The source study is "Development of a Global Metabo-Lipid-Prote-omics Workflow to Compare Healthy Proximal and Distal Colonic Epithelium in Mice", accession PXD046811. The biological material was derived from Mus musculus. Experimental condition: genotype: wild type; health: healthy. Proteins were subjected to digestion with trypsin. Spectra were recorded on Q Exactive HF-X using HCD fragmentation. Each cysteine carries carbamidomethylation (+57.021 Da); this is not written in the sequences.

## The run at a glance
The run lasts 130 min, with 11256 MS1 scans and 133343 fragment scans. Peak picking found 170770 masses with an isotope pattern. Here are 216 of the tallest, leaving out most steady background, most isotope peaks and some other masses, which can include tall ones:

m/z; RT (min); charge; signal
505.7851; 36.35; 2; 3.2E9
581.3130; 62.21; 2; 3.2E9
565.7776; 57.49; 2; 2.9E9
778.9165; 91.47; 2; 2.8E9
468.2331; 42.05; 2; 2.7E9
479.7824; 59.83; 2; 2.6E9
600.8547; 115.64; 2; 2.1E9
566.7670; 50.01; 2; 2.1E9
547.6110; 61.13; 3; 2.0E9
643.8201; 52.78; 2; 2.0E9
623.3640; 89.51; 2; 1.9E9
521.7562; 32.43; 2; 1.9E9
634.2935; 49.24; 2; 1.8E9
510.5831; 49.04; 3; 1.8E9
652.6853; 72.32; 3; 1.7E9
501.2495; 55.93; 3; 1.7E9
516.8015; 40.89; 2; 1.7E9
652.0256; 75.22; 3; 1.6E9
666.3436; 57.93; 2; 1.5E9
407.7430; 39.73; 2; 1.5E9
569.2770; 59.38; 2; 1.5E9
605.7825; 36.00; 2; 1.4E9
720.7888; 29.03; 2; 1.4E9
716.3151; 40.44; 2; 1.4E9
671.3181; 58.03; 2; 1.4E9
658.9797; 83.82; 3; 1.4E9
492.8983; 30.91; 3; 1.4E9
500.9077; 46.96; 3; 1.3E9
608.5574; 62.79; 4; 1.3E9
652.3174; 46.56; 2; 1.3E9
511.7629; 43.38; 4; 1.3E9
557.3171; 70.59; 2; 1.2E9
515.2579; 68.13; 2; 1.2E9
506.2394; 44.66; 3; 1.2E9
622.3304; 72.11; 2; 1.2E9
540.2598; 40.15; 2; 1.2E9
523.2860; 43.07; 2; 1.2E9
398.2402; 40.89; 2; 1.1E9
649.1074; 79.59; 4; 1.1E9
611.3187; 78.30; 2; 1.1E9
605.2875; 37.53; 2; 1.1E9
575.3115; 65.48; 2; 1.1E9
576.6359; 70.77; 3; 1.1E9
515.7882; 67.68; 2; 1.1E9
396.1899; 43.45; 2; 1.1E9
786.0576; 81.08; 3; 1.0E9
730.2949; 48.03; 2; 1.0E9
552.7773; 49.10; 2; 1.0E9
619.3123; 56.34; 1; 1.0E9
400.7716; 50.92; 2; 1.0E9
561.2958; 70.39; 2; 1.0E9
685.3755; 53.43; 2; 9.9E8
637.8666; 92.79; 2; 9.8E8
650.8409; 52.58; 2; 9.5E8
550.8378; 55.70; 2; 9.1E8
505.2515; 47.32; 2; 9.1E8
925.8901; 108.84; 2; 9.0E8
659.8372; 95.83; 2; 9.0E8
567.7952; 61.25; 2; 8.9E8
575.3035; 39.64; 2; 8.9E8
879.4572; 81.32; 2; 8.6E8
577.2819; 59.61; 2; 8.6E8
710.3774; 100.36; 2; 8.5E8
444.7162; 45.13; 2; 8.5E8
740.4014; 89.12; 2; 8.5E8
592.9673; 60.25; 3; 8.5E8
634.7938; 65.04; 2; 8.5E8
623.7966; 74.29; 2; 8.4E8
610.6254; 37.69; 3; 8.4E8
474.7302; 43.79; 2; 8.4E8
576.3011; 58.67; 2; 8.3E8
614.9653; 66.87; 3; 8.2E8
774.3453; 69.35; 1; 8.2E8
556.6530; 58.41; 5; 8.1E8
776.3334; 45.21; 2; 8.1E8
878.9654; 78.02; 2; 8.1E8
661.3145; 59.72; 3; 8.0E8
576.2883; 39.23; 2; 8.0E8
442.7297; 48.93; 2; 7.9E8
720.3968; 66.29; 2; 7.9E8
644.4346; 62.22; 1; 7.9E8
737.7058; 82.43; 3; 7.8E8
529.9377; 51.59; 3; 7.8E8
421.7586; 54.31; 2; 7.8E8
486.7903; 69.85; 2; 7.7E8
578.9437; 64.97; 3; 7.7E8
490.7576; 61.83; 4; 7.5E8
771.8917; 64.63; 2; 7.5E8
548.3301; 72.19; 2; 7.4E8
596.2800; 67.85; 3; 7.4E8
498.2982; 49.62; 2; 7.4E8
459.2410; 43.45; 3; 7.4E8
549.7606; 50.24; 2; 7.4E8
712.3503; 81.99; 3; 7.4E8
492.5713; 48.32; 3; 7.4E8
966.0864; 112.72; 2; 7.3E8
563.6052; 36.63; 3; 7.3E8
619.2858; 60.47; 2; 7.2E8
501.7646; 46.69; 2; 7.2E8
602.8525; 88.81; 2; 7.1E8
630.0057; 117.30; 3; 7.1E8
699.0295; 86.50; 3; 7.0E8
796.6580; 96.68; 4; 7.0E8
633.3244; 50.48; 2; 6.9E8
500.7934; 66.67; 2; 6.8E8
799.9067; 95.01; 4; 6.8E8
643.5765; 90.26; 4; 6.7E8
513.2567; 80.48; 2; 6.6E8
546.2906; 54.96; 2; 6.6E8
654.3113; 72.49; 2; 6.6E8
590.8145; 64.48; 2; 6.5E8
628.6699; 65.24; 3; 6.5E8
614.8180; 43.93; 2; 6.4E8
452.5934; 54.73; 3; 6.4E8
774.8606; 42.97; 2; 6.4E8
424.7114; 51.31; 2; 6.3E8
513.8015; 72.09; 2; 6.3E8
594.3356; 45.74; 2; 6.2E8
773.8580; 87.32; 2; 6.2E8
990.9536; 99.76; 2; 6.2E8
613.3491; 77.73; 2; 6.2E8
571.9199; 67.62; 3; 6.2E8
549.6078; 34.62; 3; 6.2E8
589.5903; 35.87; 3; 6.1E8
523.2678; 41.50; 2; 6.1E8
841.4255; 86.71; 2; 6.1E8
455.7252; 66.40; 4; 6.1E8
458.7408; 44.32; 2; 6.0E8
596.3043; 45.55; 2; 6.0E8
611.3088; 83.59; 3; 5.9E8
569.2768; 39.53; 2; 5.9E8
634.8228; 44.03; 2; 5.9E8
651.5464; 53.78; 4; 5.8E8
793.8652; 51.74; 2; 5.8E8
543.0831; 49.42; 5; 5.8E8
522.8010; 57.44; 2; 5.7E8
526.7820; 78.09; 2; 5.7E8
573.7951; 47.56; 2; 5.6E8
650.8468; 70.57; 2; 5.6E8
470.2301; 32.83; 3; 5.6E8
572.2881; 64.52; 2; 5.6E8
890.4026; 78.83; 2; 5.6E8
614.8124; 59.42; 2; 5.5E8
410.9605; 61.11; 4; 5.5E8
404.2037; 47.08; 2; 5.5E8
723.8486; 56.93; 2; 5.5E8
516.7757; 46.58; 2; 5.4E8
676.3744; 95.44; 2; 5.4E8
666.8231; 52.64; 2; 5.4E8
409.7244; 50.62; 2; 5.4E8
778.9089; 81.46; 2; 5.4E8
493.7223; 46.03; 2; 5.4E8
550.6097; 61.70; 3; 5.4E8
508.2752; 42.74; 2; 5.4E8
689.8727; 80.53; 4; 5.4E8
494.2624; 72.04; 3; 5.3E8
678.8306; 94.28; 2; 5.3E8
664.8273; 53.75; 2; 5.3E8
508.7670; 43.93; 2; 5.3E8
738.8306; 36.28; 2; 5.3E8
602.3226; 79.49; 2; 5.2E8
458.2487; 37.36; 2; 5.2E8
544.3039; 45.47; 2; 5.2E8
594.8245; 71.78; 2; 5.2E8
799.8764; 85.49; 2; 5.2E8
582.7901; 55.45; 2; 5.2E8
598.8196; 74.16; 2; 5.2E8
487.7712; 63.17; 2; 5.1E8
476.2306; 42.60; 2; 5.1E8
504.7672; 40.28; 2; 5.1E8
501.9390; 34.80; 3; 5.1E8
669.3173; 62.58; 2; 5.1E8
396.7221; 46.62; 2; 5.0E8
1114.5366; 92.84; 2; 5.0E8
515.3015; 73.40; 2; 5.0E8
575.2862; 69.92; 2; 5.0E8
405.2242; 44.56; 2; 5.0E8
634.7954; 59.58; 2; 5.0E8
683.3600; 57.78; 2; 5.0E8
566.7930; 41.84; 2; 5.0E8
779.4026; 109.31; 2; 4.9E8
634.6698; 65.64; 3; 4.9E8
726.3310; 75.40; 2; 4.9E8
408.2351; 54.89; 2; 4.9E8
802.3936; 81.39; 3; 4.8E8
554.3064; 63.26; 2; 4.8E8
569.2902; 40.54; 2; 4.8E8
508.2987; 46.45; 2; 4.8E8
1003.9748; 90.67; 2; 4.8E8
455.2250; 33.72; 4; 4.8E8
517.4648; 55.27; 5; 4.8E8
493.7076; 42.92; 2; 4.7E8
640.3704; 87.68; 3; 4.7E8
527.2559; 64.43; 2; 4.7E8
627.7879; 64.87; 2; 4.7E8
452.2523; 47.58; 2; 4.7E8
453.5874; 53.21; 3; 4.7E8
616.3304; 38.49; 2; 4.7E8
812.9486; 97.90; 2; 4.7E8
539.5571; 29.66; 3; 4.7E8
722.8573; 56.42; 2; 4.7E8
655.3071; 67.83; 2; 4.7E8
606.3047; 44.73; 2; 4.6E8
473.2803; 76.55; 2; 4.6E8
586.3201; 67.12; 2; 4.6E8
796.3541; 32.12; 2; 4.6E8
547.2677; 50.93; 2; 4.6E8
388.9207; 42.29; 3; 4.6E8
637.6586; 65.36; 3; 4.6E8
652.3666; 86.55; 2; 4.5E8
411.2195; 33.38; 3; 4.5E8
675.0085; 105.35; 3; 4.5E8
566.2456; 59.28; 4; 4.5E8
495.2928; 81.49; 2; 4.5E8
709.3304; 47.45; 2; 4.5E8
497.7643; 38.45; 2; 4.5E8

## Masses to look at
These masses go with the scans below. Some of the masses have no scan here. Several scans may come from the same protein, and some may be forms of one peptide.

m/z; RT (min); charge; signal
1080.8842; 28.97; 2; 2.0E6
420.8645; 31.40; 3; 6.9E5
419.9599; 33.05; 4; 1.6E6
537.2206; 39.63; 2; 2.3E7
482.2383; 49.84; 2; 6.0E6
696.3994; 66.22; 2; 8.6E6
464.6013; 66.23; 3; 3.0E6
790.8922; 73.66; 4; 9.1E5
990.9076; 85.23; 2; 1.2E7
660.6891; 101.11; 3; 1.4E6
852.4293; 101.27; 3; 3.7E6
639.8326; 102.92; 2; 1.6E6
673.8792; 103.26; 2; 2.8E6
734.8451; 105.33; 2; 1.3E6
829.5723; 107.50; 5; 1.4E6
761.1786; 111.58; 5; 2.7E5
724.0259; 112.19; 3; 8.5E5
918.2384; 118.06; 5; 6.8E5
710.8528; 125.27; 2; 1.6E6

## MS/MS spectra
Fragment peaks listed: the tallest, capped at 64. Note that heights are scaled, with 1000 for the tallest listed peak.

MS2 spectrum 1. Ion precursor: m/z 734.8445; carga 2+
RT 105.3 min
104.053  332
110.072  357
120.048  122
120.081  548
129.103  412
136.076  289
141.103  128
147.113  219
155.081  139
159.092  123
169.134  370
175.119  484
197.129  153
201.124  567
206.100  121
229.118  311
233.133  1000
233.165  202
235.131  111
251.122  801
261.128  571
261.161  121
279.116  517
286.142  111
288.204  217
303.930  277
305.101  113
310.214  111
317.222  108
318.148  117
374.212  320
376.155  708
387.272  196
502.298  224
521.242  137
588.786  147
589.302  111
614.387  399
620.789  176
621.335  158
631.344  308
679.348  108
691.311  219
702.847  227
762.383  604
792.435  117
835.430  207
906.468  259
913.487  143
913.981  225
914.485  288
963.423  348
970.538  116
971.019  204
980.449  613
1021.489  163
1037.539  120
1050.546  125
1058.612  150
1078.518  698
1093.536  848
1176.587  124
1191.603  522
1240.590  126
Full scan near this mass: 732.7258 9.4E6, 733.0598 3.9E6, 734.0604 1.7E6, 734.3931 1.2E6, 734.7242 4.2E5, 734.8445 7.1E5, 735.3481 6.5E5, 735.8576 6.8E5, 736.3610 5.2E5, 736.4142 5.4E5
Suggested sequence: DLM[+15.9949]LW[+31.9898]MEDVIR (prob. 0.90)
Marked peaks:
104.053  332 [imm M]
110.072  357 [?]
120.048  122 [?]
120.081  548 [?]
129.103  412 [?]
136.076  289 [?]
141.103  128 [?]
147.113  219 [?]
155.081  139 [?]
159.092  123 [imm W]
169.134  370 [?]
175.119  484 [y1]
197.129  153 [?]
201.124  567 [a2]
206.100  121 [?]
229.118  311 [b2]
233.133  1000 [?]
233.165  202 [?]
235.131  111 [?]
251.122  801 [?]
261.128  571 [?]
261.161  121 [?]
279.116  517 [?]
286.142  111 [?]
288.204  217 [y2]
303.930  277 [?]
305.101  113 [?]
310.214  111 [?]
317.222  108 [?]
318.148  117 [?]
374.212  320 [internal-LM[+15.9949]L]
376.155  708 [b3]
387.272  196 [y3]
502.298  224 [y4]
521.242  137 [?]
588.786  147 [y9-CH4SO++]
589.302  111 [?]
614.387  399 [?]
620.789  176 [y9++]
621.335  158 [?]
631.344  308 [y5]
679.348  108 [?]
691.311  219 [?]
702.847  227 [p-CH4SO++]
762.383  604 [y6]
792.435  117 [?]
835.430  207 [?]
906.468  259 [?]
913.487  143 [?]
913.981  225 [?]
914.485  288 [?]
963.423  348 [y7-NH3]
970.538  116 [?]
971.019  204 [?]
980.449  613 [y7]
1021.489  163 [?]
1037.539  120 [?]
1050.546  125 [?]
1058.612  150 [?]
1078.518  698 [?]
1093.536  848 [y8]
1176.587  124 [?]
1191.603  522 [?]
1240.590  126 [?]

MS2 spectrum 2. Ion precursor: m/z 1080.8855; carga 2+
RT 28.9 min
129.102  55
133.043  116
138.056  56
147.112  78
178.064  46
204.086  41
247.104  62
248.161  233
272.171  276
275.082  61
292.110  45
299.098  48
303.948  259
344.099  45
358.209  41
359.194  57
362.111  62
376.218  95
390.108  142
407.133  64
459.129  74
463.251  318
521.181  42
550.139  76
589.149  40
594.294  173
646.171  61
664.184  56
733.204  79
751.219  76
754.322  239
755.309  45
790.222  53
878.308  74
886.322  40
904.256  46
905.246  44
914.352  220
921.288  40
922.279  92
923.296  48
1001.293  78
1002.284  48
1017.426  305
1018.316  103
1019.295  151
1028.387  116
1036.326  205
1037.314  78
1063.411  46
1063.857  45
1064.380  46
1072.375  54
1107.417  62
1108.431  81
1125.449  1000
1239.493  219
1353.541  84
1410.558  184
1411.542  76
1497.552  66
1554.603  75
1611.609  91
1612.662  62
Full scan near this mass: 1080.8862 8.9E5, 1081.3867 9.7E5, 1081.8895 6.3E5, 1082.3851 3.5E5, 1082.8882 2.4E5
Suggested sequence: DGGCCGGSGNNPNCCMSQTK (prob. 0.99)
Marked peaks:
129.102  55 [y1-H2O]
133.043  116 [imm C(cam)]
138.056  56 [?]
147.112  78 [y1]
178.064  46 [?]
204.086  41 [?]
247.104  62 [?]
248.161  233 [y2]
272.171  276 [?]
275.082  61 [internal-NC]
292.110  45 [?]
299.098  48 [?]
303.948  259 [?]
344.099  45 [?]
358.209  41 [y3-H2O]
359.194  57 [y3-NH3]
362.111  62 [a4]
376.218  95 [y3]
390.108  142 [b4]
407.133  64 [?]
459.129  74 [?]
463.251  318 [y4]
521.181  42 [?]
550.139  76 [b5]
589.149  40 [b6-H2O]
594.294  173 [y5]
646.171  61 [b7-H2O]
664.184  56 [b7]
733.204  79 [b8-H2O]
751.219  76 [b8]
754.322  239 [y6]
755.309  45 [?]
790.222  53 [b9-H2O]
878.308  74 [?]
886.322  40 [y16++]
904.256  46 [b10-H2O]
905.246  44 [b10-NH3]
914.352  220 [y7]
921.288  40 [?]
922.279  92 [b10]
923.296  48 [?]
1001.293  78 [?]
1002.284  48 [?]
1017.426  305 [?]
1018.316  103 [b11-H2O]
1019.295  151 [b11-NH3]
1028.387  116 [y8]
1036.326  205 [b11]
1037.314  78 [?]
1063.411  46 [?]
1063.857  45 [?]
1064.380  46 [?]
1072.375  54 [p-NH3++]
1107.417  62 [?]
1108.431  81 [y9-NH3]
1125.449  1000 [y9]
1239.493  219 [y10]
1353.541  84 [y11]
1410.558  184 [y12]
1411.542  76 [?]
1497.552  66 [?]
1554.603  75 [y14]
1611.609  91 [y15]
1612.662  62 [?]

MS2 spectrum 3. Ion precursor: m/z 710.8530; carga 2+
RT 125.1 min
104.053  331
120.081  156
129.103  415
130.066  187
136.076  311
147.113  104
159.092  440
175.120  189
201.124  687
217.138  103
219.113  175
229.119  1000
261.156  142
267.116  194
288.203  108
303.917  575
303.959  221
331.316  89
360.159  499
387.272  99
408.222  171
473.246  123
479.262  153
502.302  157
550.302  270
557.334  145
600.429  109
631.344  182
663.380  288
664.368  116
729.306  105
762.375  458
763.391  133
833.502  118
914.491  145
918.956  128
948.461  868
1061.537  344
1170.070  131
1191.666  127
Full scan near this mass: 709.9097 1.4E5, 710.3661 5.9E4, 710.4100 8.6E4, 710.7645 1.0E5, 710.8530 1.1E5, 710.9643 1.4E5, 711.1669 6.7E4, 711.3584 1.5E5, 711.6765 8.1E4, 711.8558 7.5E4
Relative to scan 1, this peptide measures about 47.98 Da lighter. Recurring here: that scan's b2, y1, y2, y3, y4, y5 and y6.
Suggested sequence: DLMLWMEDVIR (prob. 0.99)
Marked peaks:
104.053  331 [imm M]
120.081  156 [?]
129.103  415 [?]
130.066  187 [?]
136.076  311 [?]
147.113  104 [?]
159.092  440 [imm W]
175.120  189 [y1]
201.124  687 [a2]
217.138  103 [?]
219.113  175 [?]
229.119  1000 [b2]
261.156  142 [?]
267.116  194 [?]
288.203  108 [y2]
303.917  575 [?]
303.959  221 [?]
331.316  89 [?]
360.159  499 [b3]
387.272  99 [y3]
408.222  171 [?]
473.246  123 [b4]
479.262  153 [?]
502.302  157 [y4]
550.302  270 [?]
557.334  145 [?]
600.429  109 [?]
631.344  182 [y5]
663.380  288 [?]
664.368  116 [?]
729.306  105 [?]
762.375  458 [y6]
763.391  133 [?]
833.502  118 [?]
914.491  145 [?]
918.956  128 [?]
948.461  868 [y7]
1061.537  344 [y8]
1170.070  131 [?]
1191.666  127 [?]

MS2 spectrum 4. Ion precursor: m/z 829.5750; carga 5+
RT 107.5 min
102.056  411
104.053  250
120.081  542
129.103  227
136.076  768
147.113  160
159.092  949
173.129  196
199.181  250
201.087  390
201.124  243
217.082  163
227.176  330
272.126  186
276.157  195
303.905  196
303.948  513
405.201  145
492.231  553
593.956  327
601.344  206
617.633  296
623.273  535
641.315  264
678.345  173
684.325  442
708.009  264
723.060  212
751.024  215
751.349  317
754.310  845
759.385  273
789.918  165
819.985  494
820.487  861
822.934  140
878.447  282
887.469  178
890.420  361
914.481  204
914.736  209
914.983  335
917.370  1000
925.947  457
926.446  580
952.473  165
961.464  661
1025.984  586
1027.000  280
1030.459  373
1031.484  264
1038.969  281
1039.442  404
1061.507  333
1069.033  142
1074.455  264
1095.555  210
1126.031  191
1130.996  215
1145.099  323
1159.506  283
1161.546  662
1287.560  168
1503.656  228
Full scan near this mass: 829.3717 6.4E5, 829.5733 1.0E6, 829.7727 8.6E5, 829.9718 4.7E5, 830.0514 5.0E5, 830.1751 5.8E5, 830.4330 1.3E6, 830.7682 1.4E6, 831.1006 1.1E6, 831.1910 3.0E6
Suggested sequence: RLEEAHKAQQYYFDAAEAEAWMSEQELYMMSEEK via the M+2 peak (prob. 0.99)
Marked peaks:
102.056  411 [imm E]
104.053  250 [imm M]
120.081  542 [imm F]
129.103  227 [y1-H2O]
136.076  768 [imm Y]
147.113  160 [y1]
159.092  949 [imm W]
173.129  196 [?]
199.181  250 [?]
201.087  390 [internal-EA]
201.124  243 [?]
217.082  163 [internal-SE]
227.176  330 [?]
272.126  186 [internal-AAE]
276.157  195 [y2]
303.905  196 [?]
303.948  513 [?]
405.201  145 [y3]
492.231  553 [y4]
593.956  327 [b14+++]
601.344  206 [?]
617.633  296 [b15+++]
623.273  535 [y5]
641.315  264 [b16+++]
678.345  173 [?]
684.325  442 [b17+++]
708.009  264 [b18+++]
723.060  212 [?]
751.024  215 [b19+++]
751.349  317 [?]
754.310  845 [y6]
759.385  273 [b12++]
789.918  165 [?]
819.985  494 [?]
820.487  861 [?]
822.934  140 [?]
878.447  282 [?]
887.469  178 [?]
890.420  361 [b14++]
914.481  204 [?]
914.736  209 [?]
914.983  335 [?]
917.370  1000 [y7]
925.947  457 [b15++]
926.446  580 [b15++ isotope]
952.473  165 [b16-H2O++]
961.464  661 [b16++]
1025.984  586 [b17++]
1027.000  280 [?]
1030.459  373 [y8]
1031.484  264 [?]
1038.969  281 [?]
1039.442  404 [?]
1061.507  333 [b18++]
1069.033  142 [?]
1074.455  264 [?]
1095.555  210 [?]
1126.031  191 [b19++]
1130.996  215 [?]
1145.099  323 [?]
1159.506  283 [y9]
1161.546  662 [b20++]
1287.560  168 [y10]
1503.656  228 [y12]

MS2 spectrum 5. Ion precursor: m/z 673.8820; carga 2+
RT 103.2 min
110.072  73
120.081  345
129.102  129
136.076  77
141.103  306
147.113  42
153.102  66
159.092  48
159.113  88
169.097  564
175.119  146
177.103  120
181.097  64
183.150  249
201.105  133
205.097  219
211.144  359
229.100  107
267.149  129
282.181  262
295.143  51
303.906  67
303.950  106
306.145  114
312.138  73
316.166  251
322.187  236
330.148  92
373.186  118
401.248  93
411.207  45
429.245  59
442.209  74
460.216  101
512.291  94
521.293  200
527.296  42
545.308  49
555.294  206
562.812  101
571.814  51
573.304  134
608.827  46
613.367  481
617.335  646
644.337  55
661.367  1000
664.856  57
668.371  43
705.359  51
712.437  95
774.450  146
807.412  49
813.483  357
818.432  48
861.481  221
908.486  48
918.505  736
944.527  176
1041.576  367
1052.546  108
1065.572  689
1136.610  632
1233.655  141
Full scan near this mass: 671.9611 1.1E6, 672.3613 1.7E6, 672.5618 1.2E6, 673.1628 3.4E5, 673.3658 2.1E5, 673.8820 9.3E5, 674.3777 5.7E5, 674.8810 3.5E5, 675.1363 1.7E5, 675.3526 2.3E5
Suggested sequence: IPAFGSIPIEFR (prob. 0.90)
Marked peaks:
110.072  73 [?]
120.081  345 [imm F]
129.102  129 [?]
136.076  77 [?]
141.103  306 [internal-PA-CO]
147.113  42 [?]
153.102  66 [?]
159.092  48 [?]
159.113  88 [?]
169.097  564 [internal-PA]
175.119  146 [y1]
177.103  120 [?]
181.097  64 [?]
183.150  249 [a2]
201.105  133 [?]
205.097  219 [?]
211.144  359 [b2]
229.100  107 [?]
267.149  129 [?]
282.181  262 [b3]
295.143  51 [?]
303.906  67 [?]
303.950  106 [?]
306.145  114 [?]
312.138  73 [?]
316.166  251 [internal-PAF]
322.187  236 [y2]
330.148  92 [?]
373.186  118 [internal-PAFG]
401.248  93 [?]
411.207  45 [?]
429.245  59 [b4]
442.209  74 [?]
460.216  101 [internal-PAFGS]
512.291  94 [?]
521.293  200 [?]
527.296  42 [?]
545.308  49 [a6]
555.294  206 [b6-H2O]
562.812  101 [?]
571.814  51 [?]
573.304  134 [b6]
608.827  46 [y11-NH3++]
613.367  481 [?]
617.335  646 [y11++]
644.337  55 [y5-NH3]
661.367  1000 [y5]
664.856  57 [?]
668.371  43 [b7-H2O]
705.359  51 [?]
712.437  95 [?]
774.450  146 [y6]
807.412  49 [?]
813.483  357 [?]
818.432  48 [?]
861.481  221 [y7]
908.486  48 [?]
918.505  736 [y8]
944.527  176 [?]
1041.576  367 [?]
1052.546  108 [?]
1065.572  689 [y9]
1136.610  632 [y10]
1233.655  141 [y11]
Probably co-isolated: GFTPMTVPDLLR, charge 2, m/z 673.86; its peaks: 205.097 -> b2 | 306.145 -> b3 | 613.367 -> y5 | 712.437 -> y6 | 813.483 -> y7 | 944.527 -> y8 | 1041.576 -> y9

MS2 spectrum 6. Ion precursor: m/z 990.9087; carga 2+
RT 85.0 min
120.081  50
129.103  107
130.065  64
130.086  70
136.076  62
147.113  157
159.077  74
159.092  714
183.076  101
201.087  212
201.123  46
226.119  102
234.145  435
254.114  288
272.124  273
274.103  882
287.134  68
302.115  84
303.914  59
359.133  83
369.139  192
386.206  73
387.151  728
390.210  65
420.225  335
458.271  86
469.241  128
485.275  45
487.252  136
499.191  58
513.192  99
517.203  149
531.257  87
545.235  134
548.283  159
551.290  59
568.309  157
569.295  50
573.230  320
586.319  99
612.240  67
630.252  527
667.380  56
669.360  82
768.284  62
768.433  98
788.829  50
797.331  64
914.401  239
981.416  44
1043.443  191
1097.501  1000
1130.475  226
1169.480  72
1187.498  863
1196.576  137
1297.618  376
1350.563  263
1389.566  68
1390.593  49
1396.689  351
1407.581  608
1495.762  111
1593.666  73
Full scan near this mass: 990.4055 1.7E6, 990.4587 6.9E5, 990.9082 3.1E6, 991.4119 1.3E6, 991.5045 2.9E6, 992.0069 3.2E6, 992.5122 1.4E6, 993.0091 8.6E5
Suggested sequence: EAADGYQRCM[+15.9949]MAQYNR via the M+1 peak (prob. 0.20) or EAADGYQRCMM[+15.9949]AQYNR via the M+1 peak (prob. 0.20) or other (prob. 0.60)
Marked peaks, taking the likeliest candidate:
120.081  50 [?]
129.103  107 [?]
130.065  64 [?]
130.086  70 [?]
136.076  62 [imm Y]
147.113  157 [?]
159.077  74 [?]
159.092  714 [?]
183.076  101 [b2-H2O]
201.087  212 [b2]
201.123  46 [?]
226.119  102 [?]
234.145  435 [?]
254.114  288 [b3-H2O]
272.124  273 [b3]
274.103  882 [?]
287.134  68 [?]
302.115  84 [?]
303.914  59 [?]
359.133  83 [?]
369.139  192 [b4-H2O]
386.206  73 [?]
387.151  728 [b4]
390.210  65 [?]
420.225  335 [?]
458.271  86 [?]
469.241  128 [?]
485.275  45 [?]
487.252  136 [?]
499.191  58 [?]
513.192  99 [?]
517.203  149 [?]
531.257  87 [?]
545.235  134 [?]
548.283  159 [?]
551.290  59 [?]
568.309  157 [?]
569.295  50 [?]
573.230  320 [?]
586.319  99 [?]
612.240  67 [?]
630.252  527 [?]
667.380  56 [?]
669.360  82 [?]
768.284  62 [?]
768.433  98 [?]
788.829  50 [y12-NH3++]
797.331  64 [y12++]
914.401  239 [?]
981.416  44 [p-H2O++]
1043.443  191 [?]
1097.501  1000 [?]
1130.475  226 [?]
1169.480  72 [?]
1187.498  863 [?]
1196.576  137 [?]
1297.618  376 [?]
1350.563  263 [?]
1389.566  68 [?]
1390.593  49 [?]
1396.689  351 [?]
1407.581  608 [?]
1495.762  111 [?]
1593.666  73 [y12]

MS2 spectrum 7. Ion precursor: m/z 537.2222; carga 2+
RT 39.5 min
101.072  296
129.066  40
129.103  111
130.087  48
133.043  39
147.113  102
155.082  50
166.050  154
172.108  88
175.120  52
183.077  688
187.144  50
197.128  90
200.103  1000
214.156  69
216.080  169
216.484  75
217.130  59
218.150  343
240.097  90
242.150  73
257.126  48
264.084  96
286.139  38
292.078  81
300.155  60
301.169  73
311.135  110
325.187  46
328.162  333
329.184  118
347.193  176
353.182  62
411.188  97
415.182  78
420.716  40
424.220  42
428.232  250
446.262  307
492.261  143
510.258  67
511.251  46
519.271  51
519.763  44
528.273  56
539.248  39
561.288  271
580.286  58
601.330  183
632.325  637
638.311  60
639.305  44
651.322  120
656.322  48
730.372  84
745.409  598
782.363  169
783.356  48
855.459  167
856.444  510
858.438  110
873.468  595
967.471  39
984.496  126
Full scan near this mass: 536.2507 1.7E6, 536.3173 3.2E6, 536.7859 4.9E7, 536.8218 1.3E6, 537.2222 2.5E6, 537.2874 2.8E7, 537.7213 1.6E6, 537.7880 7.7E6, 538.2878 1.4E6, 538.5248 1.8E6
Suggested sequence: CMMAQYNR (prob. 0.90)
Marked peaks:
101.072  296 [imm Q]
129.066  40 [?]
129.103  111 [?]
130.087  48 [?]
133.043  39 [a1]
147.113  102 [?]
155.082  50 [?]
166.050  154 [?]
172.108  88 [?]
175.120  52 [y1]
183.077  688 [?]
187.144  50 [?]
197.128  90 [?]
200.103  1000 [?]
214.156  69 [?]
216.080  169 [?]
216.484  75 [?]
217.130  59 [?]
218.150  343 [?]
240.097  90 [?]
242.150  73 [?]
257.126  48 [?]
264.084  96 [a2]
286.139  38 [?]
292.078  81 [b2]
300.155  60 [?]
301.169  73 [?]
311.135  110 [?]
325.187  46 [?]
328.162  333 [?]
329.184  118 [?]
347.193  176 [?]
353.182  62 [?]
411.188  97 [?]
415.182  78 [?]
420.716  40 [?]
424.220  42 [?]
428.232  250 [?]
446.262  307 [?]
492.261  143 [?]
510.258  67 [?]
511.251  46 [?]
519.271  51 [?]
519.763  44 [?]
528.273  56 [?]
539.248  39 [?]
561.288  271 [?]
580.286  58 [y4]
601.330  183 [?]
632.325  637 [?]
638.311  60 [?]
639.305  44 [?]
651.322  120 [y5]
656.322  48 [?]
730.372  84 [?]
745.409  598 [?]
782.363  169 [y6]
783.356  48 [?]
855.459  167 [?]
856.444  510 [?]
858.438  110 [?]
873.468  595 [?]
967.471  39 [?]
984.496  126 [?]

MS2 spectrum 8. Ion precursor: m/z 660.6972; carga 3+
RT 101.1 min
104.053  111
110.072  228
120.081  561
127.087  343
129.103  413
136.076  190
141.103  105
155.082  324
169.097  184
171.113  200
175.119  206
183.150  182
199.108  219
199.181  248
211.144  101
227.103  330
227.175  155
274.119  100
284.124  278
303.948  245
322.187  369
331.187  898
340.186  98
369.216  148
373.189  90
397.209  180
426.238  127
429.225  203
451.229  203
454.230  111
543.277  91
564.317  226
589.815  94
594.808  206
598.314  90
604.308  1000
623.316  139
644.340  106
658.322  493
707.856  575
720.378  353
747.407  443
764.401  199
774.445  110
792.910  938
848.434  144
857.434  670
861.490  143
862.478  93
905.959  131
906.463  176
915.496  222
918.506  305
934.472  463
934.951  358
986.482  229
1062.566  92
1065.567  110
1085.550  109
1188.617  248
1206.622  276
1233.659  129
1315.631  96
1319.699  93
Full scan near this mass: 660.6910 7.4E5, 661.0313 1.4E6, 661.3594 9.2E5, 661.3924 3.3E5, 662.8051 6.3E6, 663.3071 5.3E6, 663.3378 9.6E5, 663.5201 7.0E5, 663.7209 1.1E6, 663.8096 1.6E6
Relative to scan 5, this peptide measures about 633.32 Da heavier. The peaks in common include scan 5's y1, y2, y6, y7, y8, y9 and y11. Moved by the same mass: scan 5's b3 to 915.496 (b9 here), b4 to 1062.566 (b10 here), b6 to 1206.622 (b12 here).
Suggested sequence: GPSTYKIPAFGSIPIEFR (prob. 0.90)
Marked peaks:
104.053  111 [?]
110.072  228 [?]
120.081  561 [imm F]
127.087  343 [a2]
129.103  413 [?]
136.076  190 [imm Y]
141.103  105 [?]
155.082  324 [b2]
169.097  184 [?]
171.113  200 [?]
175.119  206 [y1]
183.150  182 [?]
199.108  219 [?]
199.181  248 [?]
211.144  101 [?]
227.103  330 [?]
227.175  155 [?]
274.119  100 [?]
284.124  278 [?]
303.948  245 [?]
322.187  369 [y2]
331.187  898 [y5++]
340.186  98 [internal-PIE]
369.216  148 [?]
373.189  90 [internal-PAFG]
397.209  180 [?]
426.238  127 [?]
429.225  203 [?]
451.229  203 [y3]
454.230  111 [?]
543.277  91 [?]
564.317  226 [y4]
589.815  94 [?]
594.808  206 [b12-H2O++]
598.314  90 [?]
604.308  1000 [?]
623.316  139 [?]
644.340  106 [y5-NH3]
658.322  493 [?]
707.856  575 [?]
720.378  353 [?]
747.407  443 [b7]
764.401  199 [?]
774.445  110 [y6]
792.910  938 [?]
848.434  144 [?]
857.434  670 [?]
861.490  143 [y7]
862.478  93 [?]
905.959  131 [?]
906.463  176 [?]
915.496  222 [b9]
918.506  305 [y8]
934.472  463 [?]
934.951  358 [?]
986.482  229 [?]
1062.566  92 [b10]
1065.567  110 [y9]
1085.550  109 [?]
1188.617  248 [b12-H2O]
1206.622  276 [b12]
1233.659  129 [y11]
1315.631  96 [?]
1319.699  93 [b13]

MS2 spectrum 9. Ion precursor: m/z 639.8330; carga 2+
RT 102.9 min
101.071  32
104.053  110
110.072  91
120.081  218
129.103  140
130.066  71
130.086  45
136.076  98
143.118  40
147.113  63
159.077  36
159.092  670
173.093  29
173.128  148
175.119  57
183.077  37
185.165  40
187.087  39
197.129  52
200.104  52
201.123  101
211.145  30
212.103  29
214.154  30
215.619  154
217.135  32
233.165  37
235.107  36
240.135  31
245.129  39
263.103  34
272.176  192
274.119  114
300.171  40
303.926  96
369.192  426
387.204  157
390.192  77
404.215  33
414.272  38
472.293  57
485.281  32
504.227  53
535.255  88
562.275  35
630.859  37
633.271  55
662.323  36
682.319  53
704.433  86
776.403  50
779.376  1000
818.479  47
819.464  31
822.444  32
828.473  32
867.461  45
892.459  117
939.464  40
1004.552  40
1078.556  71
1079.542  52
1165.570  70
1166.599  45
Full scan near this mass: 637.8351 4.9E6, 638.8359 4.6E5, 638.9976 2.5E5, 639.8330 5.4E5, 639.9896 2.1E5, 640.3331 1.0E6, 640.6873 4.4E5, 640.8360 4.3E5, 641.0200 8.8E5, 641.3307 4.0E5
Suggested sequence: ISWIPFMQEK (prob. 0.99)
Marked peaks:
101.071  32 [imm Q]
104.053  110 [imm M]
110.072  91 [?]
120.081  218 [imm F]
129.103  140 [y1-H2O]
130.066  71 [?]
130.086  45 [y1-NH3]
136.076  98 [?]
143.118  40 [?]
147.113  63 [y1]
159.077  36 [?]
159.092  670 [imm W]
173.093  29 [?]
173.128  148 [a2]
175.119  57 [?]
183.077  37 [?]
185.165  40 [?]
187.087  39 [?]
197.129  52 [?]
200.104  52 [?]
201.123  101 [b2]
211.145  30 [internal-IP]
212.103  29 [?]
214.154  30 [?]
215.619  154 [?]
217.135  32 [internal-PF-CO]
233.165  37 [?]
235.107  36 [?]
240.135  31 [?]
245.129  39 [internal-PF]
263.103  34 [?]
272.176  192 [internal-WI-CO]
274.119  114 [internal-SW]
300.171  40 [internal-WI]
303.926  96 [?]
369.192  426 [b3-H2O]
387.204  157 [b3]
390.192  77 [y6++]
404.215  33 [y3]
414.272  38 [?]
472.293  57 [?]
485.281  32 [?]
504.227  53 [internal-PFMQ]
535.255  88 [y4]
562.275  35 [?]
630.859  37 [?]
633.271  55 [internal-PFMQE]
662.323  36 [?]
682.319  53 [y5]
704.433  86 [?]
776.403  50 [?]
779.376  1000 [y6]
818.479  47 [?]
819.464  31 [?]
822.444  32 [?]
828.473  32 [?]
867.461  45 [?]
892.459  117 [y7]
939.464  40 [?]
1004.552  40 [?]
1078.556  71 [?]
1079.542  52 [?]
1165.570  70 [y9]
1166.599  45 [?]

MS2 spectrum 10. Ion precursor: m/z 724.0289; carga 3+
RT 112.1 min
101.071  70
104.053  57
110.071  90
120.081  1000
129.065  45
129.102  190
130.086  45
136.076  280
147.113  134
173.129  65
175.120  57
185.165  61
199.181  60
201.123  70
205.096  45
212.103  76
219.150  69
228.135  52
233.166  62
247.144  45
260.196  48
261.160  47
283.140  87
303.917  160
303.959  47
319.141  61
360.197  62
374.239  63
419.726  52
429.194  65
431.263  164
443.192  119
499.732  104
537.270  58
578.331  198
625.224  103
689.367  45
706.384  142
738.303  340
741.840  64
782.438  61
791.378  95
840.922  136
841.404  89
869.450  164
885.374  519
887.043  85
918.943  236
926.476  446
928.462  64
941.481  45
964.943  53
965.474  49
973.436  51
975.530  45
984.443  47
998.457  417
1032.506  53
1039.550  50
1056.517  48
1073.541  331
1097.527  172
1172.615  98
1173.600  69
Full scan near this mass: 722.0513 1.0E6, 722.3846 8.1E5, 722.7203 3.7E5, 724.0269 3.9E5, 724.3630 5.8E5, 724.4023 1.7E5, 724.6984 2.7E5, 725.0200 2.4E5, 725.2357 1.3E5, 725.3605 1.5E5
Suggested sequence: ADHGDEIFLVFGYQFGNIK (prob. 0.99)
Marked peaks:
101.071  70 [imm Q]
104.053  57 [?]
110.071  90 [imm H]
120.081  1000 [imm F]
129.065  45 [?]
129.102  190 [y1-H2O]
130.086  45 [y1-NH3]
136.076  280 [imm Y]
147.113  134 [y1]
173.129  65 [?]
175.120  57 [?]
185.165  61 [?]
199.181  60 [?]
201.123  70 [?]
205.096  45 [internal-FG]
212.103  76 [?]
219.150  69 [internal-VF-CO]
228.135  52 [internal-NI]
233.166  62 [internal-IF-CO]
247.144  45 [internal-VF]
260.196  48 [y2]
261.160  47 [internal-IF]
283.140  87 [?]
303.917  160 [?]
303.959  47 [?]
319.141  61 [internal-FGN]
360.197  62 [?]
374.239  63 [y3]
419.726  52 [?]
429.194  65 [?]
431.263  164 [y4]
443.192  119 [b8++]
499.732  104 [b9++]
537.270  58 [y9++]
578.331  198 [y5]
625.224  103 [b6]
689.367  45 [y6-NH3]
706.384  142 [y6]
738.303  340 [b7]
741.840  64 [?]
782.438  61 [?]
791.378  95 [?]
840.922  136 [?]
841.404  89 [?]
869.450  164 [y7]
885.374  519 [b8]
887.043  85 [?]
918.943  236 [?]
926.476  446 [y8]
928.462  64 [?]
941.481  45 [?]
964.943  53 [?]
965.474  49 [?]
973.436  51 [?]
975.530  45 [?]
984.443  47 [?]
998.457  417 [b9]
1032.506  53 [?]
1039.550  50 [?]
1056.517  48 [y9-NH3]
1073.541  331 [y9]
1097.527  172 [b10]
1172.615  98 [y10]
1173.600  69 [?]

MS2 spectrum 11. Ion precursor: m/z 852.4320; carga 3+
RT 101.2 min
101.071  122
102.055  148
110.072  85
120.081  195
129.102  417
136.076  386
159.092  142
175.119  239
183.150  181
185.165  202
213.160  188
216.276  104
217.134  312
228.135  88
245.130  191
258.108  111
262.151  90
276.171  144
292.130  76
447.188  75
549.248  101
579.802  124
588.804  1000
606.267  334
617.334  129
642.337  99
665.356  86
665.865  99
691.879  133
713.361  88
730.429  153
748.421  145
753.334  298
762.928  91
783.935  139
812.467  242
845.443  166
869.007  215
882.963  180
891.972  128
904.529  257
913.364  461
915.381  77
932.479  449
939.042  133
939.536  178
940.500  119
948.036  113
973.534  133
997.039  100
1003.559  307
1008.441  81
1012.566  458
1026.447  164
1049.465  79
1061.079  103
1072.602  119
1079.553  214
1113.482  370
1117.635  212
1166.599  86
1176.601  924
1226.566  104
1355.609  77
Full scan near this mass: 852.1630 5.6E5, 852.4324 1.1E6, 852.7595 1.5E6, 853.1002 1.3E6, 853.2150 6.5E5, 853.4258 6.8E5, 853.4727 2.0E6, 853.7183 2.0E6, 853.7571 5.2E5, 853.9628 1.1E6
Suggested sequence: VLFKPGTTEVQELSLCFGGMADR (prob. 0.90)
Marked peaks:
101.071  122 [imm Q]
102.055  148 [imm E]
110.072  85 [?]
120.081  195 [imm F]
129.102  417 [?]
136.076  386 [?]
159.092  142 [?]
175.119  239 [y1]
183.150  181 [?]
185.165  202 [a2]
213.160  188 [b2]
216.276  104 [?]
217.134  312 [?]
228.135  88 [?]
245.130  191 [?]
258.108  111 [?]
262.151  90 [?]
276.171  144 [?]
292.130  76 [?]
447.188  75 [?]
549.248  101 [y5]
579.802  124 [?]
588.804  1000 [?]
606.267  334 [y6]
617.334  129 [?]
642.337  99 [?]
665.356  86 [b12++]
665.865  99 [?]
691.879  133 [?]
713.361  88 [?]
730.429  153 [?]
748.421  145 [?]
753.334  298 [y7]
762.928  91 [?]
783.935  139 [?]
812.467  242 [?]
845.443  166 [?]
869.007  215 [?]
882.963  180 [?]
891.972  128 [?]
904.529  257 [?]
913.364  461 [y8]
915.381  77 [?]
932.479  449 [?]
939.042  133 [?]
939.536  178 [?]
940.500  119 [?]
948.036  113 [?]
973.534  133 [b9]
997.039  100 [?]
1003.559  307 [?]
1008.441  81 [y9-H2O]
1012.566  458 [?]
1026.447  164 [y9]
1049.465  79 [?]
1061.079  103 [?]
1072.602  119 [b10]
1079.553  214 [?]
1113.482  370 [y10]
1117.635  212 [?]
1166.599  86 [?]
1176.601  924 [?]
1226.566  104 [y11]
1355.609  77 [y12]

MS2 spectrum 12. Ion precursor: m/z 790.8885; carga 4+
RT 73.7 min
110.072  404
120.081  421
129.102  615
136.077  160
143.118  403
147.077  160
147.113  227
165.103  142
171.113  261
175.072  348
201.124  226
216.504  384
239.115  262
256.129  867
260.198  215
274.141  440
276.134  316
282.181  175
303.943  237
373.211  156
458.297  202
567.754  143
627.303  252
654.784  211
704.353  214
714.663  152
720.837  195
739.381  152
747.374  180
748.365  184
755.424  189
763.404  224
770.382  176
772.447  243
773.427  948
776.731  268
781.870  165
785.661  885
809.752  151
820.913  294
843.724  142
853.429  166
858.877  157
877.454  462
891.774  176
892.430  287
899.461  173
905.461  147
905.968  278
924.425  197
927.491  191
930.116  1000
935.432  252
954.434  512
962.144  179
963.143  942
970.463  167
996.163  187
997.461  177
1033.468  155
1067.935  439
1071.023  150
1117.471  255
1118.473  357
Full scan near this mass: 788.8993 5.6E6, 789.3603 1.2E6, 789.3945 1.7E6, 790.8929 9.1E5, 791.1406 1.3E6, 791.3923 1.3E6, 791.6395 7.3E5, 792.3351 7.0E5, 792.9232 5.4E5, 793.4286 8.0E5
Suggested sequence: SSVVDDMVHSNHVLYAPGERPDHCVVIK (prob. 0.99)
Marked peaks:
110.072  404 [imm H]
120.081  421 [?]
129.102  615 [y1-H2O]
136.077  160 [imm Y]
143.118  403 [?]
147.077  160 [a2]
147.113  227 [y1]
165.103  142 [?]
171.113  261 [?]
175.072  348 [b2]
201.124  226 [?]
216.504  384 [?]
239.115  262 [?]
256.129  867 [b3-H2O]
260.198  215 [y2]
274.141  440 [b3]
276.134  316 [?]
282.181  175 [?]
303.943  237 [?]
373.211  156 [b4]
458.297  202 [?]
567.754  143 [?]
627.303  252 [?]
654.784  211 [b12++]
704.353  214 [?]
714.663  152 [?]
720.837  195 [?]
739.381  152 [y13++]
747.374  180 [y26++++]
748.365  184 [?]
755.424  189 [y6]
763.404  224 [?]
770.382  176 [?]
772.447  243 [?]
773.427  948 [?]
776.731  268 [y20+++]
781.870  165 [?]
785.661  885 [?]
809.752  151 [y21+++]
820.913  294 [y14++]
843.724  142 [?]
853.429  166 [y22+++]
858.877  157 [?]
877.454  462 [y15++]
891.774  176 [y23+++]
892.430  287 [?]
899.461  173 [?]
905.461  147 [?]
905.968  278 [?]
924.425  197 [?]
927.491  191 [?]
930.116  1000 [y24+++]
935.432  252 [?]
954.434  512 [?]
962.144  179 [?]
963.143  942 [y25+++]
970.463  167 [?]
996.163  187 [y26+++]
997.461  177 [?]
1033.468  155 [?]
1067.935  439 [?]
1071.023  150 [?]
1117.471  255 [?]
1118.473  357 [?]

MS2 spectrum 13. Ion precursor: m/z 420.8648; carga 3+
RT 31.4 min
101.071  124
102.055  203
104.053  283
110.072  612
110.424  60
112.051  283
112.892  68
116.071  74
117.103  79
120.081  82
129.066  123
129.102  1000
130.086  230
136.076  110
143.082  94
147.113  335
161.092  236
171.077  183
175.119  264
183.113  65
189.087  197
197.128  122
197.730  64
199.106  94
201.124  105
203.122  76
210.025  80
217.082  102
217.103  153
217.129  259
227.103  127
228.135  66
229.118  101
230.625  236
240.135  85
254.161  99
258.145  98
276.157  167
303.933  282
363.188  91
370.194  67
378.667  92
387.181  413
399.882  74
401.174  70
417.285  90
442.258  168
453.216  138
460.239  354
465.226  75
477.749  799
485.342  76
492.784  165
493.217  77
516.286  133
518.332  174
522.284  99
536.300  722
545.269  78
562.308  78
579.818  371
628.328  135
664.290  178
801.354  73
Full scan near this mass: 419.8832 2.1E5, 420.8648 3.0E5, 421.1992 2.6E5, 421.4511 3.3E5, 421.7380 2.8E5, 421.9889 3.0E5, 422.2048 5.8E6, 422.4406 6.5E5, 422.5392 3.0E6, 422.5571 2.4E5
Suggested sequence: [-17.0265]-QLMHNGHPSEK (prob. 0.99)
Marked peaks:
101.071  124 [imm Q]
102.055  203 [imm E]
104.053  283 [imm M]
110.072  612 [imm H]
110.424  60 [?]
112.051  283 [?]
112.892  68 [?]
116.071  74 [?]
117.103  79 [?]
120.081  82 [?]
129.066  123 [?]
129.102  1000 [y1-H2O]
130.086  230 [y1-NH3]
136.076  110 [?]
143.082  94 [?]
147.113  335 [y1]
161.092  236 [?]
171.077  183 [?]
175.119  264 [?]
183.113  65 [?]
189.087  197 [?]
197.128  122 [a2]
197.730  64 [?]
199.106  94 [?]
201.124  105 [?]
203.122  76 [?]
210.025  80 [?]
217.082  102 [?]
217.103  153 [?]
217.129  259 [?]
227.103  127 [?]
228.135  66 [?]
229.118  101 [?]
230.625  236 [y4++]
240.135  85 [?]
254.161  99 [?]
258.145  98 [y2-H2O]
276.157  167 [y2]
303.933  282 [?]
363.188  91 [y3]
370.194  67 [?]
378.667  92 [?]
387.181  413 [?]
399.882  74 [?]
401.174  70 [b7++]
417.285  90 [?]
442.258  168 [?]
453.216  138 [y8++]
460.239  354 [y4]
465.226  75 [a4]
477.749  799 [?]
485.342  76 [?]
492.784  165 [?]
493.217  77 [b4]
516.286  133 [?]
518.332  174 [?]
522.284  99 [?]
536.300  722 [?]
545.269  78 [?]
562.308  78 [?]
579.818  371 [?]
628.328  135 [?]
664.290  178 [b6]
801.354  73 [b7]

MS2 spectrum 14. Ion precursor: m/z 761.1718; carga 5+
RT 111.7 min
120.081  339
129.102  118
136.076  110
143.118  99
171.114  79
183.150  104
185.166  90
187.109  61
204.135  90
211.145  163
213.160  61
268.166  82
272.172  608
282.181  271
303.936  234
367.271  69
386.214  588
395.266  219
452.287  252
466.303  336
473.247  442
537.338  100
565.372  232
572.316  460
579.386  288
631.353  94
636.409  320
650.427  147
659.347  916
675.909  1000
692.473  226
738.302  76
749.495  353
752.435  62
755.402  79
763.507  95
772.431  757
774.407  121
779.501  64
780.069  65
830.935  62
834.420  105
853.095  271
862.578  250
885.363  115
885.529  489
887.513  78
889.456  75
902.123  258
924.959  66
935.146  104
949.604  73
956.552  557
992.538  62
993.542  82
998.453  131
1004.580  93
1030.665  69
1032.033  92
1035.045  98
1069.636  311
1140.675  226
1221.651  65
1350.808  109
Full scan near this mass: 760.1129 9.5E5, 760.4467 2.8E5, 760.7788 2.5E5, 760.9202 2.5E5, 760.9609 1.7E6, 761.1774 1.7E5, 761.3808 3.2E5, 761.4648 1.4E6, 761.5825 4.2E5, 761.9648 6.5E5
Suggested sequence: ADHGDEIFLVFGYQFGN[+0.9840]IKLPYTEEEEQLSRR (prob. 0.50) or other (prob. 0.50)
Marked peaks:
120.081  339 [imm F]
129.102  118 [?]
136.076  110 [imm Y]
143.118  99 [?]
171.114  79 [?]
183.150  104 [?]
185.166  90 [?]
187.109  61 [?]
204.135  90 [?]
211.145  163 [?]
213.160  61 [?]
268.166  82 [?]
272.172  608 [?]
282.181  271 [?]
303.936  234 [?]
367.271  69 [?]
386.214  588 [y6-NH3++]
395.266  219 [?]
452.287  252 [?]
466.303  336 [?]
473.247  442 [?]
537.338  100 [?]
565.372  232 [?]
572.316  460 [?]
579.386  288 [?]
631.353  94 [?]
636.409  320 [?]
650.427  147 [?]
659.347  916 [?]
675.909  1000 [?]
692.473  226 [?]
738.302  76 [b7]
749.495  353 [?]
752.435  62 [?]
755.402  79 [?]
763.507  95 [?]
772.431  757 [?]
774.407  121 [?]
779.501  64 [?]
780.069  65 [y19+++]
830.935  62 [?]
834.420  105 [y20+++]
853.095  271 [?]
862.578  250 [?]
885.363  115 [b8]
885.529  489 [?]
887.513  78 [?]
889.456  75 [y14++]
902.123  258 [?]
924.959  66 [?]
935.146  104 [?]
949.604  73 [?]
956.552  557 [?]
992.538  62 [?]
993.542  82 [?]
998.453  131 [b9]
1004.580  93 [?]
1030.665  69 [?]
1032.033  92 [y17++]
1035.045  98 [?]
1069.636  311 [?]
1140.675  226 [?]
1221.651  65 [?]
1350.808  109 [?]

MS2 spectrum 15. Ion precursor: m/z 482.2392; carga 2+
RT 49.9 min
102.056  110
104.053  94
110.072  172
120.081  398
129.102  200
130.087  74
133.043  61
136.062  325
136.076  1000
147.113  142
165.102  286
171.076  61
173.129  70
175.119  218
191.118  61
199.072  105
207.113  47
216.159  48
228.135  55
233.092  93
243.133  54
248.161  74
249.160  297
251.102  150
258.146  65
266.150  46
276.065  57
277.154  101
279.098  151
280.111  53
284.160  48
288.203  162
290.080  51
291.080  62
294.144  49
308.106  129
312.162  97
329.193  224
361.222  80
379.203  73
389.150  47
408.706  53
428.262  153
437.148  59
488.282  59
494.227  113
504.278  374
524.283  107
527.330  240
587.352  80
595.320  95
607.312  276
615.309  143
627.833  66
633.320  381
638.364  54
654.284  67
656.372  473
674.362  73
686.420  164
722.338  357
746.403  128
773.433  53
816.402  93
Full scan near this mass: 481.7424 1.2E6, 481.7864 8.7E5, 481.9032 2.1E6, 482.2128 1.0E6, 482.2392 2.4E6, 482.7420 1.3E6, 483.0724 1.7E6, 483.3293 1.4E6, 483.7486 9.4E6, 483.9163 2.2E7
Suggested sequence: FCEVVPGR (prob. 0.99)
Marked peaks:
102.056  110 [imm E]
104.053  94 [?]
110.072  172 [?]
120.081  398 [imm F]
129.102  200 [?]
130.087  74 [?]
133.043  61 [imm C(cam)]
136.062  325 [?]
136.076  1000 [?]
147.113  142 [?]
165.102  286 [?]
171.076  61 [?]
173.129  70 [?]
175.119  218 [y1]
191.118  61 [?]
199.072  105 [?]
207.113  47 [?]
216.159  48 [?]
228.135  55 [?]
233.092  93 [?]
243.133  54 [?]
248.161  74 [?]
249.160  297 [?]
251.102  150 [?]
258.146  65 [?]
266.150  46 [?]
276.065  57 [?]
277.154  101 [?]
279.098  151 [?]
280.111  53 [a2]
284.160  48 [?]
288.203  162 [?]
290.080  51 [?]
291.080  62 [?]
294.144  49 [?]
308.106  129 [b2]
312.162  97 [?]
329.193  224 [y3]
361.222  80 [?]
379.203  73 [?]
389.150  47 [internal-CEV]
408.706  53 [y7++]
428.262  153 [y4]
437.148  59 [b3]
488.282  59 [?]
494.227  113 [?]
504.278  374 [?]
524.283  107 [?]
527.330  240 [y5]
587.352  80 [?]
595.320  95 [?]
607.312  276 [?]
615.309  143 [?]
627.833  66 [?]
633.320  381 [?]
638.364  54 [y6-H2O]
654.284  67 [?]
656.372  473 [y6]
674.362  73 [?]
686.420  164 [?]
722.338  357 [?]
746.403  128 [?]
773.433  53 [?]
816.402  93 [y7]

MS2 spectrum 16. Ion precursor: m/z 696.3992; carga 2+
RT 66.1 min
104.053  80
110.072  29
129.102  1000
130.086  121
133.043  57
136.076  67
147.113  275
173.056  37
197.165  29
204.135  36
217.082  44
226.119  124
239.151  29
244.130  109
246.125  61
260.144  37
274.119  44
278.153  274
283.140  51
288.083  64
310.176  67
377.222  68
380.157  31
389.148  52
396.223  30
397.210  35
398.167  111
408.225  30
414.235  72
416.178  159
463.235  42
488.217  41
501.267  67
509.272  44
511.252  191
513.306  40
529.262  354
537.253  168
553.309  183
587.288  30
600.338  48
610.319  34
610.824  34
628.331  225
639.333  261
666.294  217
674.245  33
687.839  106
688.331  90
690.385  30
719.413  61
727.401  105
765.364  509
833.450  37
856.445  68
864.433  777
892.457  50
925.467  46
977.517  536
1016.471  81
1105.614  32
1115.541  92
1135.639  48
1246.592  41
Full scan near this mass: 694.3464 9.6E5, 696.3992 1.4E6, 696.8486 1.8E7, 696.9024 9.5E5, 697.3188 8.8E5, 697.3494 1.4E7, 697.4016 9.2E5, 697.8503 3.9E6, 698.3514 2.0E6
Suggested sequence: KQALQDTLALYK (prob. 0.90)
Marked peaks:
104.053  80 [?]
110.072  29 [?]
129.102  1000 [y1-H2O]
130.086  121 [y1-NH3]
133.043  57 [?]
136.076  67 [imm Y]
147.113  275 [y1]
173.056  37 [?]
197.165  29 [?]
204.135  36 [?]
217.082  44 [?]
226.119  124 [?]
239.151  29 [b2-H2O]
244.130  109 [?]
246.125  61 [?]
260.144  37 [?]
274.119  44 [?]
278.153  274 [?]
283.140  51 [?]
288.083  64 [?]
310.176  67 [y2]
377.222  68 [?]
380.157  31 [?]
389.148  52 [?]
396.223  30 [?]
397.210  35 [?]
398.167  111 [?]
408.225  30 [?]
414.235  72 [?]
416.178  159 [?]
463.235  42 [?]
488.217  41 [?]
501.267  67 [?]
509.272  44 [?]
511.252  191 [?]
513.306  40 [?]
529.262  354 [?]
537.253  168 [?]
553.309  183 [?]
587.288  30 [?]
600.338  48 [?]
610.319  34 [?]
610.824  34 [?]
628.331  225 [?]
639.333  261 [?]
666.294  217 [?]
674.245  33 [?]
687.839  106 [?]
688.331  90 [?]
690.385  30 [?]
719.413  61 [?]
727.401  105 [?]
765.364  509 [?]
833.450  37 [?]
856.445  68 [?]
864.433  777 [?]
892.457  50 [?]
925.467  46 [?]
977.517  536 [?]
1016.471  81 [?]
1105.614  32 [?]
1115.541  92 [?]
1135.639  48 [y10]
1246.592  41 [?]

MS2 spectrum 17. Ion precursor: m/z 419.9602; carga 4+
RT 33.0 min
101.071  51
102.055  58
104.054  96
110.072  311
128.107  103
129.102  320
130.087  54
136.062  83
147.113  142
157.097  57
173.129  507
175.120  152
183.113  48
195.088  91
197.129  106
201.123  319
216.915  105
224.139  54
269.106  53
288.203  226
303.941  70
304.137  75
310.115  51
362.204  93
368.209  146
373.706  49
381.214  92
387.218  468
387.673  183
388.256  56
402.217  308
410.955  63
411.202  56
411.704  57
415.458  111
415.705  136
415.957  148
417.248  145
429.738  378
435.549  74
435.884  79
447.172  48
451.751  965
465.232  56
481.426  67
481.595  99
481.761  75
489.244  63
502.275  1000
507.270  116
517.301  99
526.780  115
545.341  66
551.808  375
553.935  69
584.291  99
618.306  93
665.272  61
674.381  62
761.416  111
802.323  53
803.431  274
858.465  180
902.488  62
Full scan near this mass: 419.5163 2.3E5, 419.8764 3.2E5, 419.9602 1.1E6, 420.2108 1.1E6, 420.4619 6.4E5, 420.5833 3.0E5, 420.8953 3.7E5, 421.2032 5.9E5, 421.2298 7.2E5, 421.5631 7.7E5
Suggested sequence: QLMHN[+0.9840]GHPSEKEIR (prob. 0.98)
Marked peaks:
101.071  51 [a1]
102.055  58 [imm E]
104.054  96 [imm M]
110.072  311 [imm H]
128.107  103 [?]
129.102  320 [?]
130.087  54 [?]
136.062  83 [?]
147.113  142 [?]
157.097  57 [?]
173.129  507 [?]
175.120  152 [y1]
183.113  48 [?]
195.088  91 [?]
197.129  106 [?]
201.123  319 [?]
216.915  105 [?]
224.139  54 [b2-H2O]
269.106  53 [?]
288.203  226 [y2]
303.941  70 [?]
304.137  75 [b5-H2O++]
310.115  51 [internal-HN[+0.9840]G]
362.204  93 [?]
368.209  146 [?]
373.706  49 [?]
381.214  92 [y6++]
387.218  468 [?]
387.673  183 [?]
388.256  56 [?]
402.217  308 [?]
410.955  63 [?]
411.202  56 [?]
411.704  57 [?]
415.458  111 [p-H2O++++]
415.705  136 [p-NH3++++]
415.957  148 [p-NH3++++ isotope]
417.248  145 [y3]
429.738  378 [y7++]
435.549  74 [y11+++]
435.884  79 [y11+++ isotope]
447.172  48 [internal-HN[+0.9840]GH]
451.751  965 [?]
465.232  56 [?]
481.426  67 [?]
481.595  99 [?]
481.761  75 [?]
489.244  63 [?]
502.275  1000 [?]
507.270  116 [?]
517.301  99 [?]
526.780  115 [y9++]
545.341  66 [y4]
551.808  375 [?]
553.935  69 [?]
584.291  99 [y10++]
618.306  93 [?]
665.272  61 [b6-NH3]
674.381  62 [y5]
761.416  111 [y6]
802.323  53 [b7-NH3]
803.431  274 [?]
858.465  180 [y7]
902.488  62 [?]

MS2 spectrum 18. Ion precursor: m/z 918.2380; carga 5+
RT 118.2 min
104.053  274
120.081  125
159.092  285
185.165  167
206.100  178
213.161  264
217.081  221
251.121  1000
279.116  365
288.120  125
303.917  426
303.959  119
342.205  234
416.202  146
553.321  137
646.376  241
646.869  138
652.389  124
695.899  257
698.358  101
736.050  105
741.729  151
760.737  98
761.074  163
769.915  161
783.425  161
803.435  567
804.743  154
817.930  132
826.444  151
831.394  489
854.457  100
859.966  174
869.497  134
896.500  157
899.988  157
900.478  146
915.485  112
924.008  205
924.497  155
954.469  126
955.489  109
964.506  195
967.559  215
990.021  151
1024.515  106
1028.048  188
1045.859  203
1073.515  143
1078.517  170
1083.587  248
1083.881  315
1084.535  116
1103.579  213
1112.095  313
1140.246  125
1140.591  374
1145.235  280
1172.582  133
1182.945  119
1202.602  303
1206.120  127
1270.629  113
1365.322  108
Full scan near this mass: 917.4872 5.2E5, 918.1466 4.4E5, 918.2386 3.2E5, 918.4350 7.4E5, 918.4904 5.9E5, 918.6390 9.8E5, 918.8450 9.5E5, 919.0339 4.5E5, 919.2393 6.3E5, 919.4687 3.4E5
Suggested sequence: MFSEADACELWIDEKEQWLNNMQIPEKLEDLEVIQHR (prob. 0.90)
Marked peaks:
104.053  274 [imm M]
120.081  125 [imm F]
159.092  285 [imm W]
185.165  167 [?]
206.100  178 [?]
213.161  264 [?]
217.081  221 [?]
251.121  1000 [a2]
279.116  365 [b2]
288.120  125 [internal-SEA]
303.917  426 [?]
303.959  119 [?]
342.205  234 [?]
416.202  146 [?]
553.321  137 [y4]
646.376  241 [?]
646.869  138 [?]
652.389  124 [y5]
695.899  257 [?]
698.358  101 [?]
736.050  105 [y18+++]
741.729  151 [?]
760.737  98 [?]
761.074  163 [?]
769.915  161 [?]
783.425  161 [?]
803.435  567 [y13++]
804.743  154 [?]
817.930  132 [?]
826.444  151 [?]
831.394  489 [?]
854.457  100 [?]
859.966  174 [?]
869.497  134 [?]
896.500  157 [?]
899.988  157 [?]
900.478  146 [?]
915.485  112 [y15-NH3++]
924.008  205 [y15++]
924.497  155 [?]
954.469  126 [?]
955.489  109 [?]
964.506  195 [?]
967.559  215 [?]
990.021  151 [?]
1024.515  106 [?]
1028.048  188 [?]
1045.859  203 [?]
1073.515  143 [?]
1078.517  170 [?]
1083.587  248 [?]
1083.881  315 [?]
1084.535  116 [?]
1103.579  213 [y18++]
1112.095  313 [?]
1140.246  125 [?]
1140.591  374 [?]
1145.235  280 [y27+++]
1172.582  133 [?]
1182.945  119 [y28+++]
1202.602  303 [?]
1206.120  127 [?]
1270.629  113 [?]
1365.322  108 [?]
Probably co-isolated: LVEMGPAGAQFLGPVIVEIPHFGSMR, charge 3, m/z 918.15; its peaks: 213.161 -> b2 | 342.205 -> b3 | 698.358 -> b7 | 831.394 -> y7 | 954.469 -> b10 | 1073.515 -> y9 | 1172.582 -> y10

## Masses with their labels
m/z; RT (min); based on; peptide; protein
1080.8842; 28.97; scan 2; DGGCCGGSGNNPNCCMSQTK; Xdh
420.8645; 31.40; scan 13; [-17.0265]-QLMHNGHPSEK; Sptbn1
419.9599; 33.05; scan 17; QLMHN[+0.9840]GHPSEKEIR; Sptbn1
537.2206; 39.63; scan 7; CMMAQYNR; Stip1
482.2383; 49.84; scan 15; FCEVVPGR; Isyna1
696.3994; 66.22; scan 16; KQALQDTLALYK; Sptbn1
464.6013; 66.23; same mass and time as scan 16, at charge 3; KQALQDTLALYK; Sptbn1
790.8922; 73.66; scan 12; SSVVDDMVHSNHVLYAPGERPDHCVVIK; Isyna1
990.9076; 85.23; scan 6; EAADGYQRCM[+15.9949]MAQYNR via the M+1 peak (only a guess); Stip1, if the peptide is right
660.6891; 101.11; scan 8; GPSTYKIPAFGSIPIEFR; Xdh
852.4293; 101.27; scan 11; VLFKPGTTEVQELSLCFGGMADR; Xdh
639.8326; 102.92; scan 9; ISWIPFMQEK; Oga
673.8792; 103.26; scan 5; IPAFGSIPIEFR; Xdh
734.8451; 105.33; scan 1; DLM[+15.9949]LW[+31.9898]MEDVIR; Sptbn1
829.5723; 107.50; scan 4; RLEEAHKAQQYYFDAAEAEAWMSEQELYMMSEEK via the M+2 peak; Sptbn1
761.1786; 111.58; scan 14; ADHGDEIFLVFGYQFGN[+0.9840]IKLPYTEEEEQLSRR (only a guess); Ces2e, if the peptide is right
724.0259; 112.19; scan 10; ADHGDEIFLVFGYQFGNIK; Ces2e
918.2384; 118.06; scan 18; MFSEADACELWIDEKEQWLNNMQIPEKLEDLEVIQHR; Sptbn1
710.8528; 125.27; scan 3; DLMLWMEDVIR; Sptbn1

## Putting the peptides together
- Scans 1, 3, 4, 13, 16, 17 and 18: 6 peptides of Spectrin beta chain, non-erythrocytic 1 (Sptbn1, Q62261). These scans cover residues 842-890, 914-927, 1587-1620 and 1922-1932 of its 2363 residues.
- Scans 2, 5, 8 and 11: 4 peptides of Xanthine dehydrogenase/oxidase (Xdh, Q00519). These scans cover residues 168-187, 442-464 and 1226-1243 of its 1335 residues.
- Scans 12 and 15: 2 peptides of Inositol-3-phosphate synthase 1 (Isyna1, Q9JHU9). These scans cover residues 234-241 and 357-384 of its 557 residues.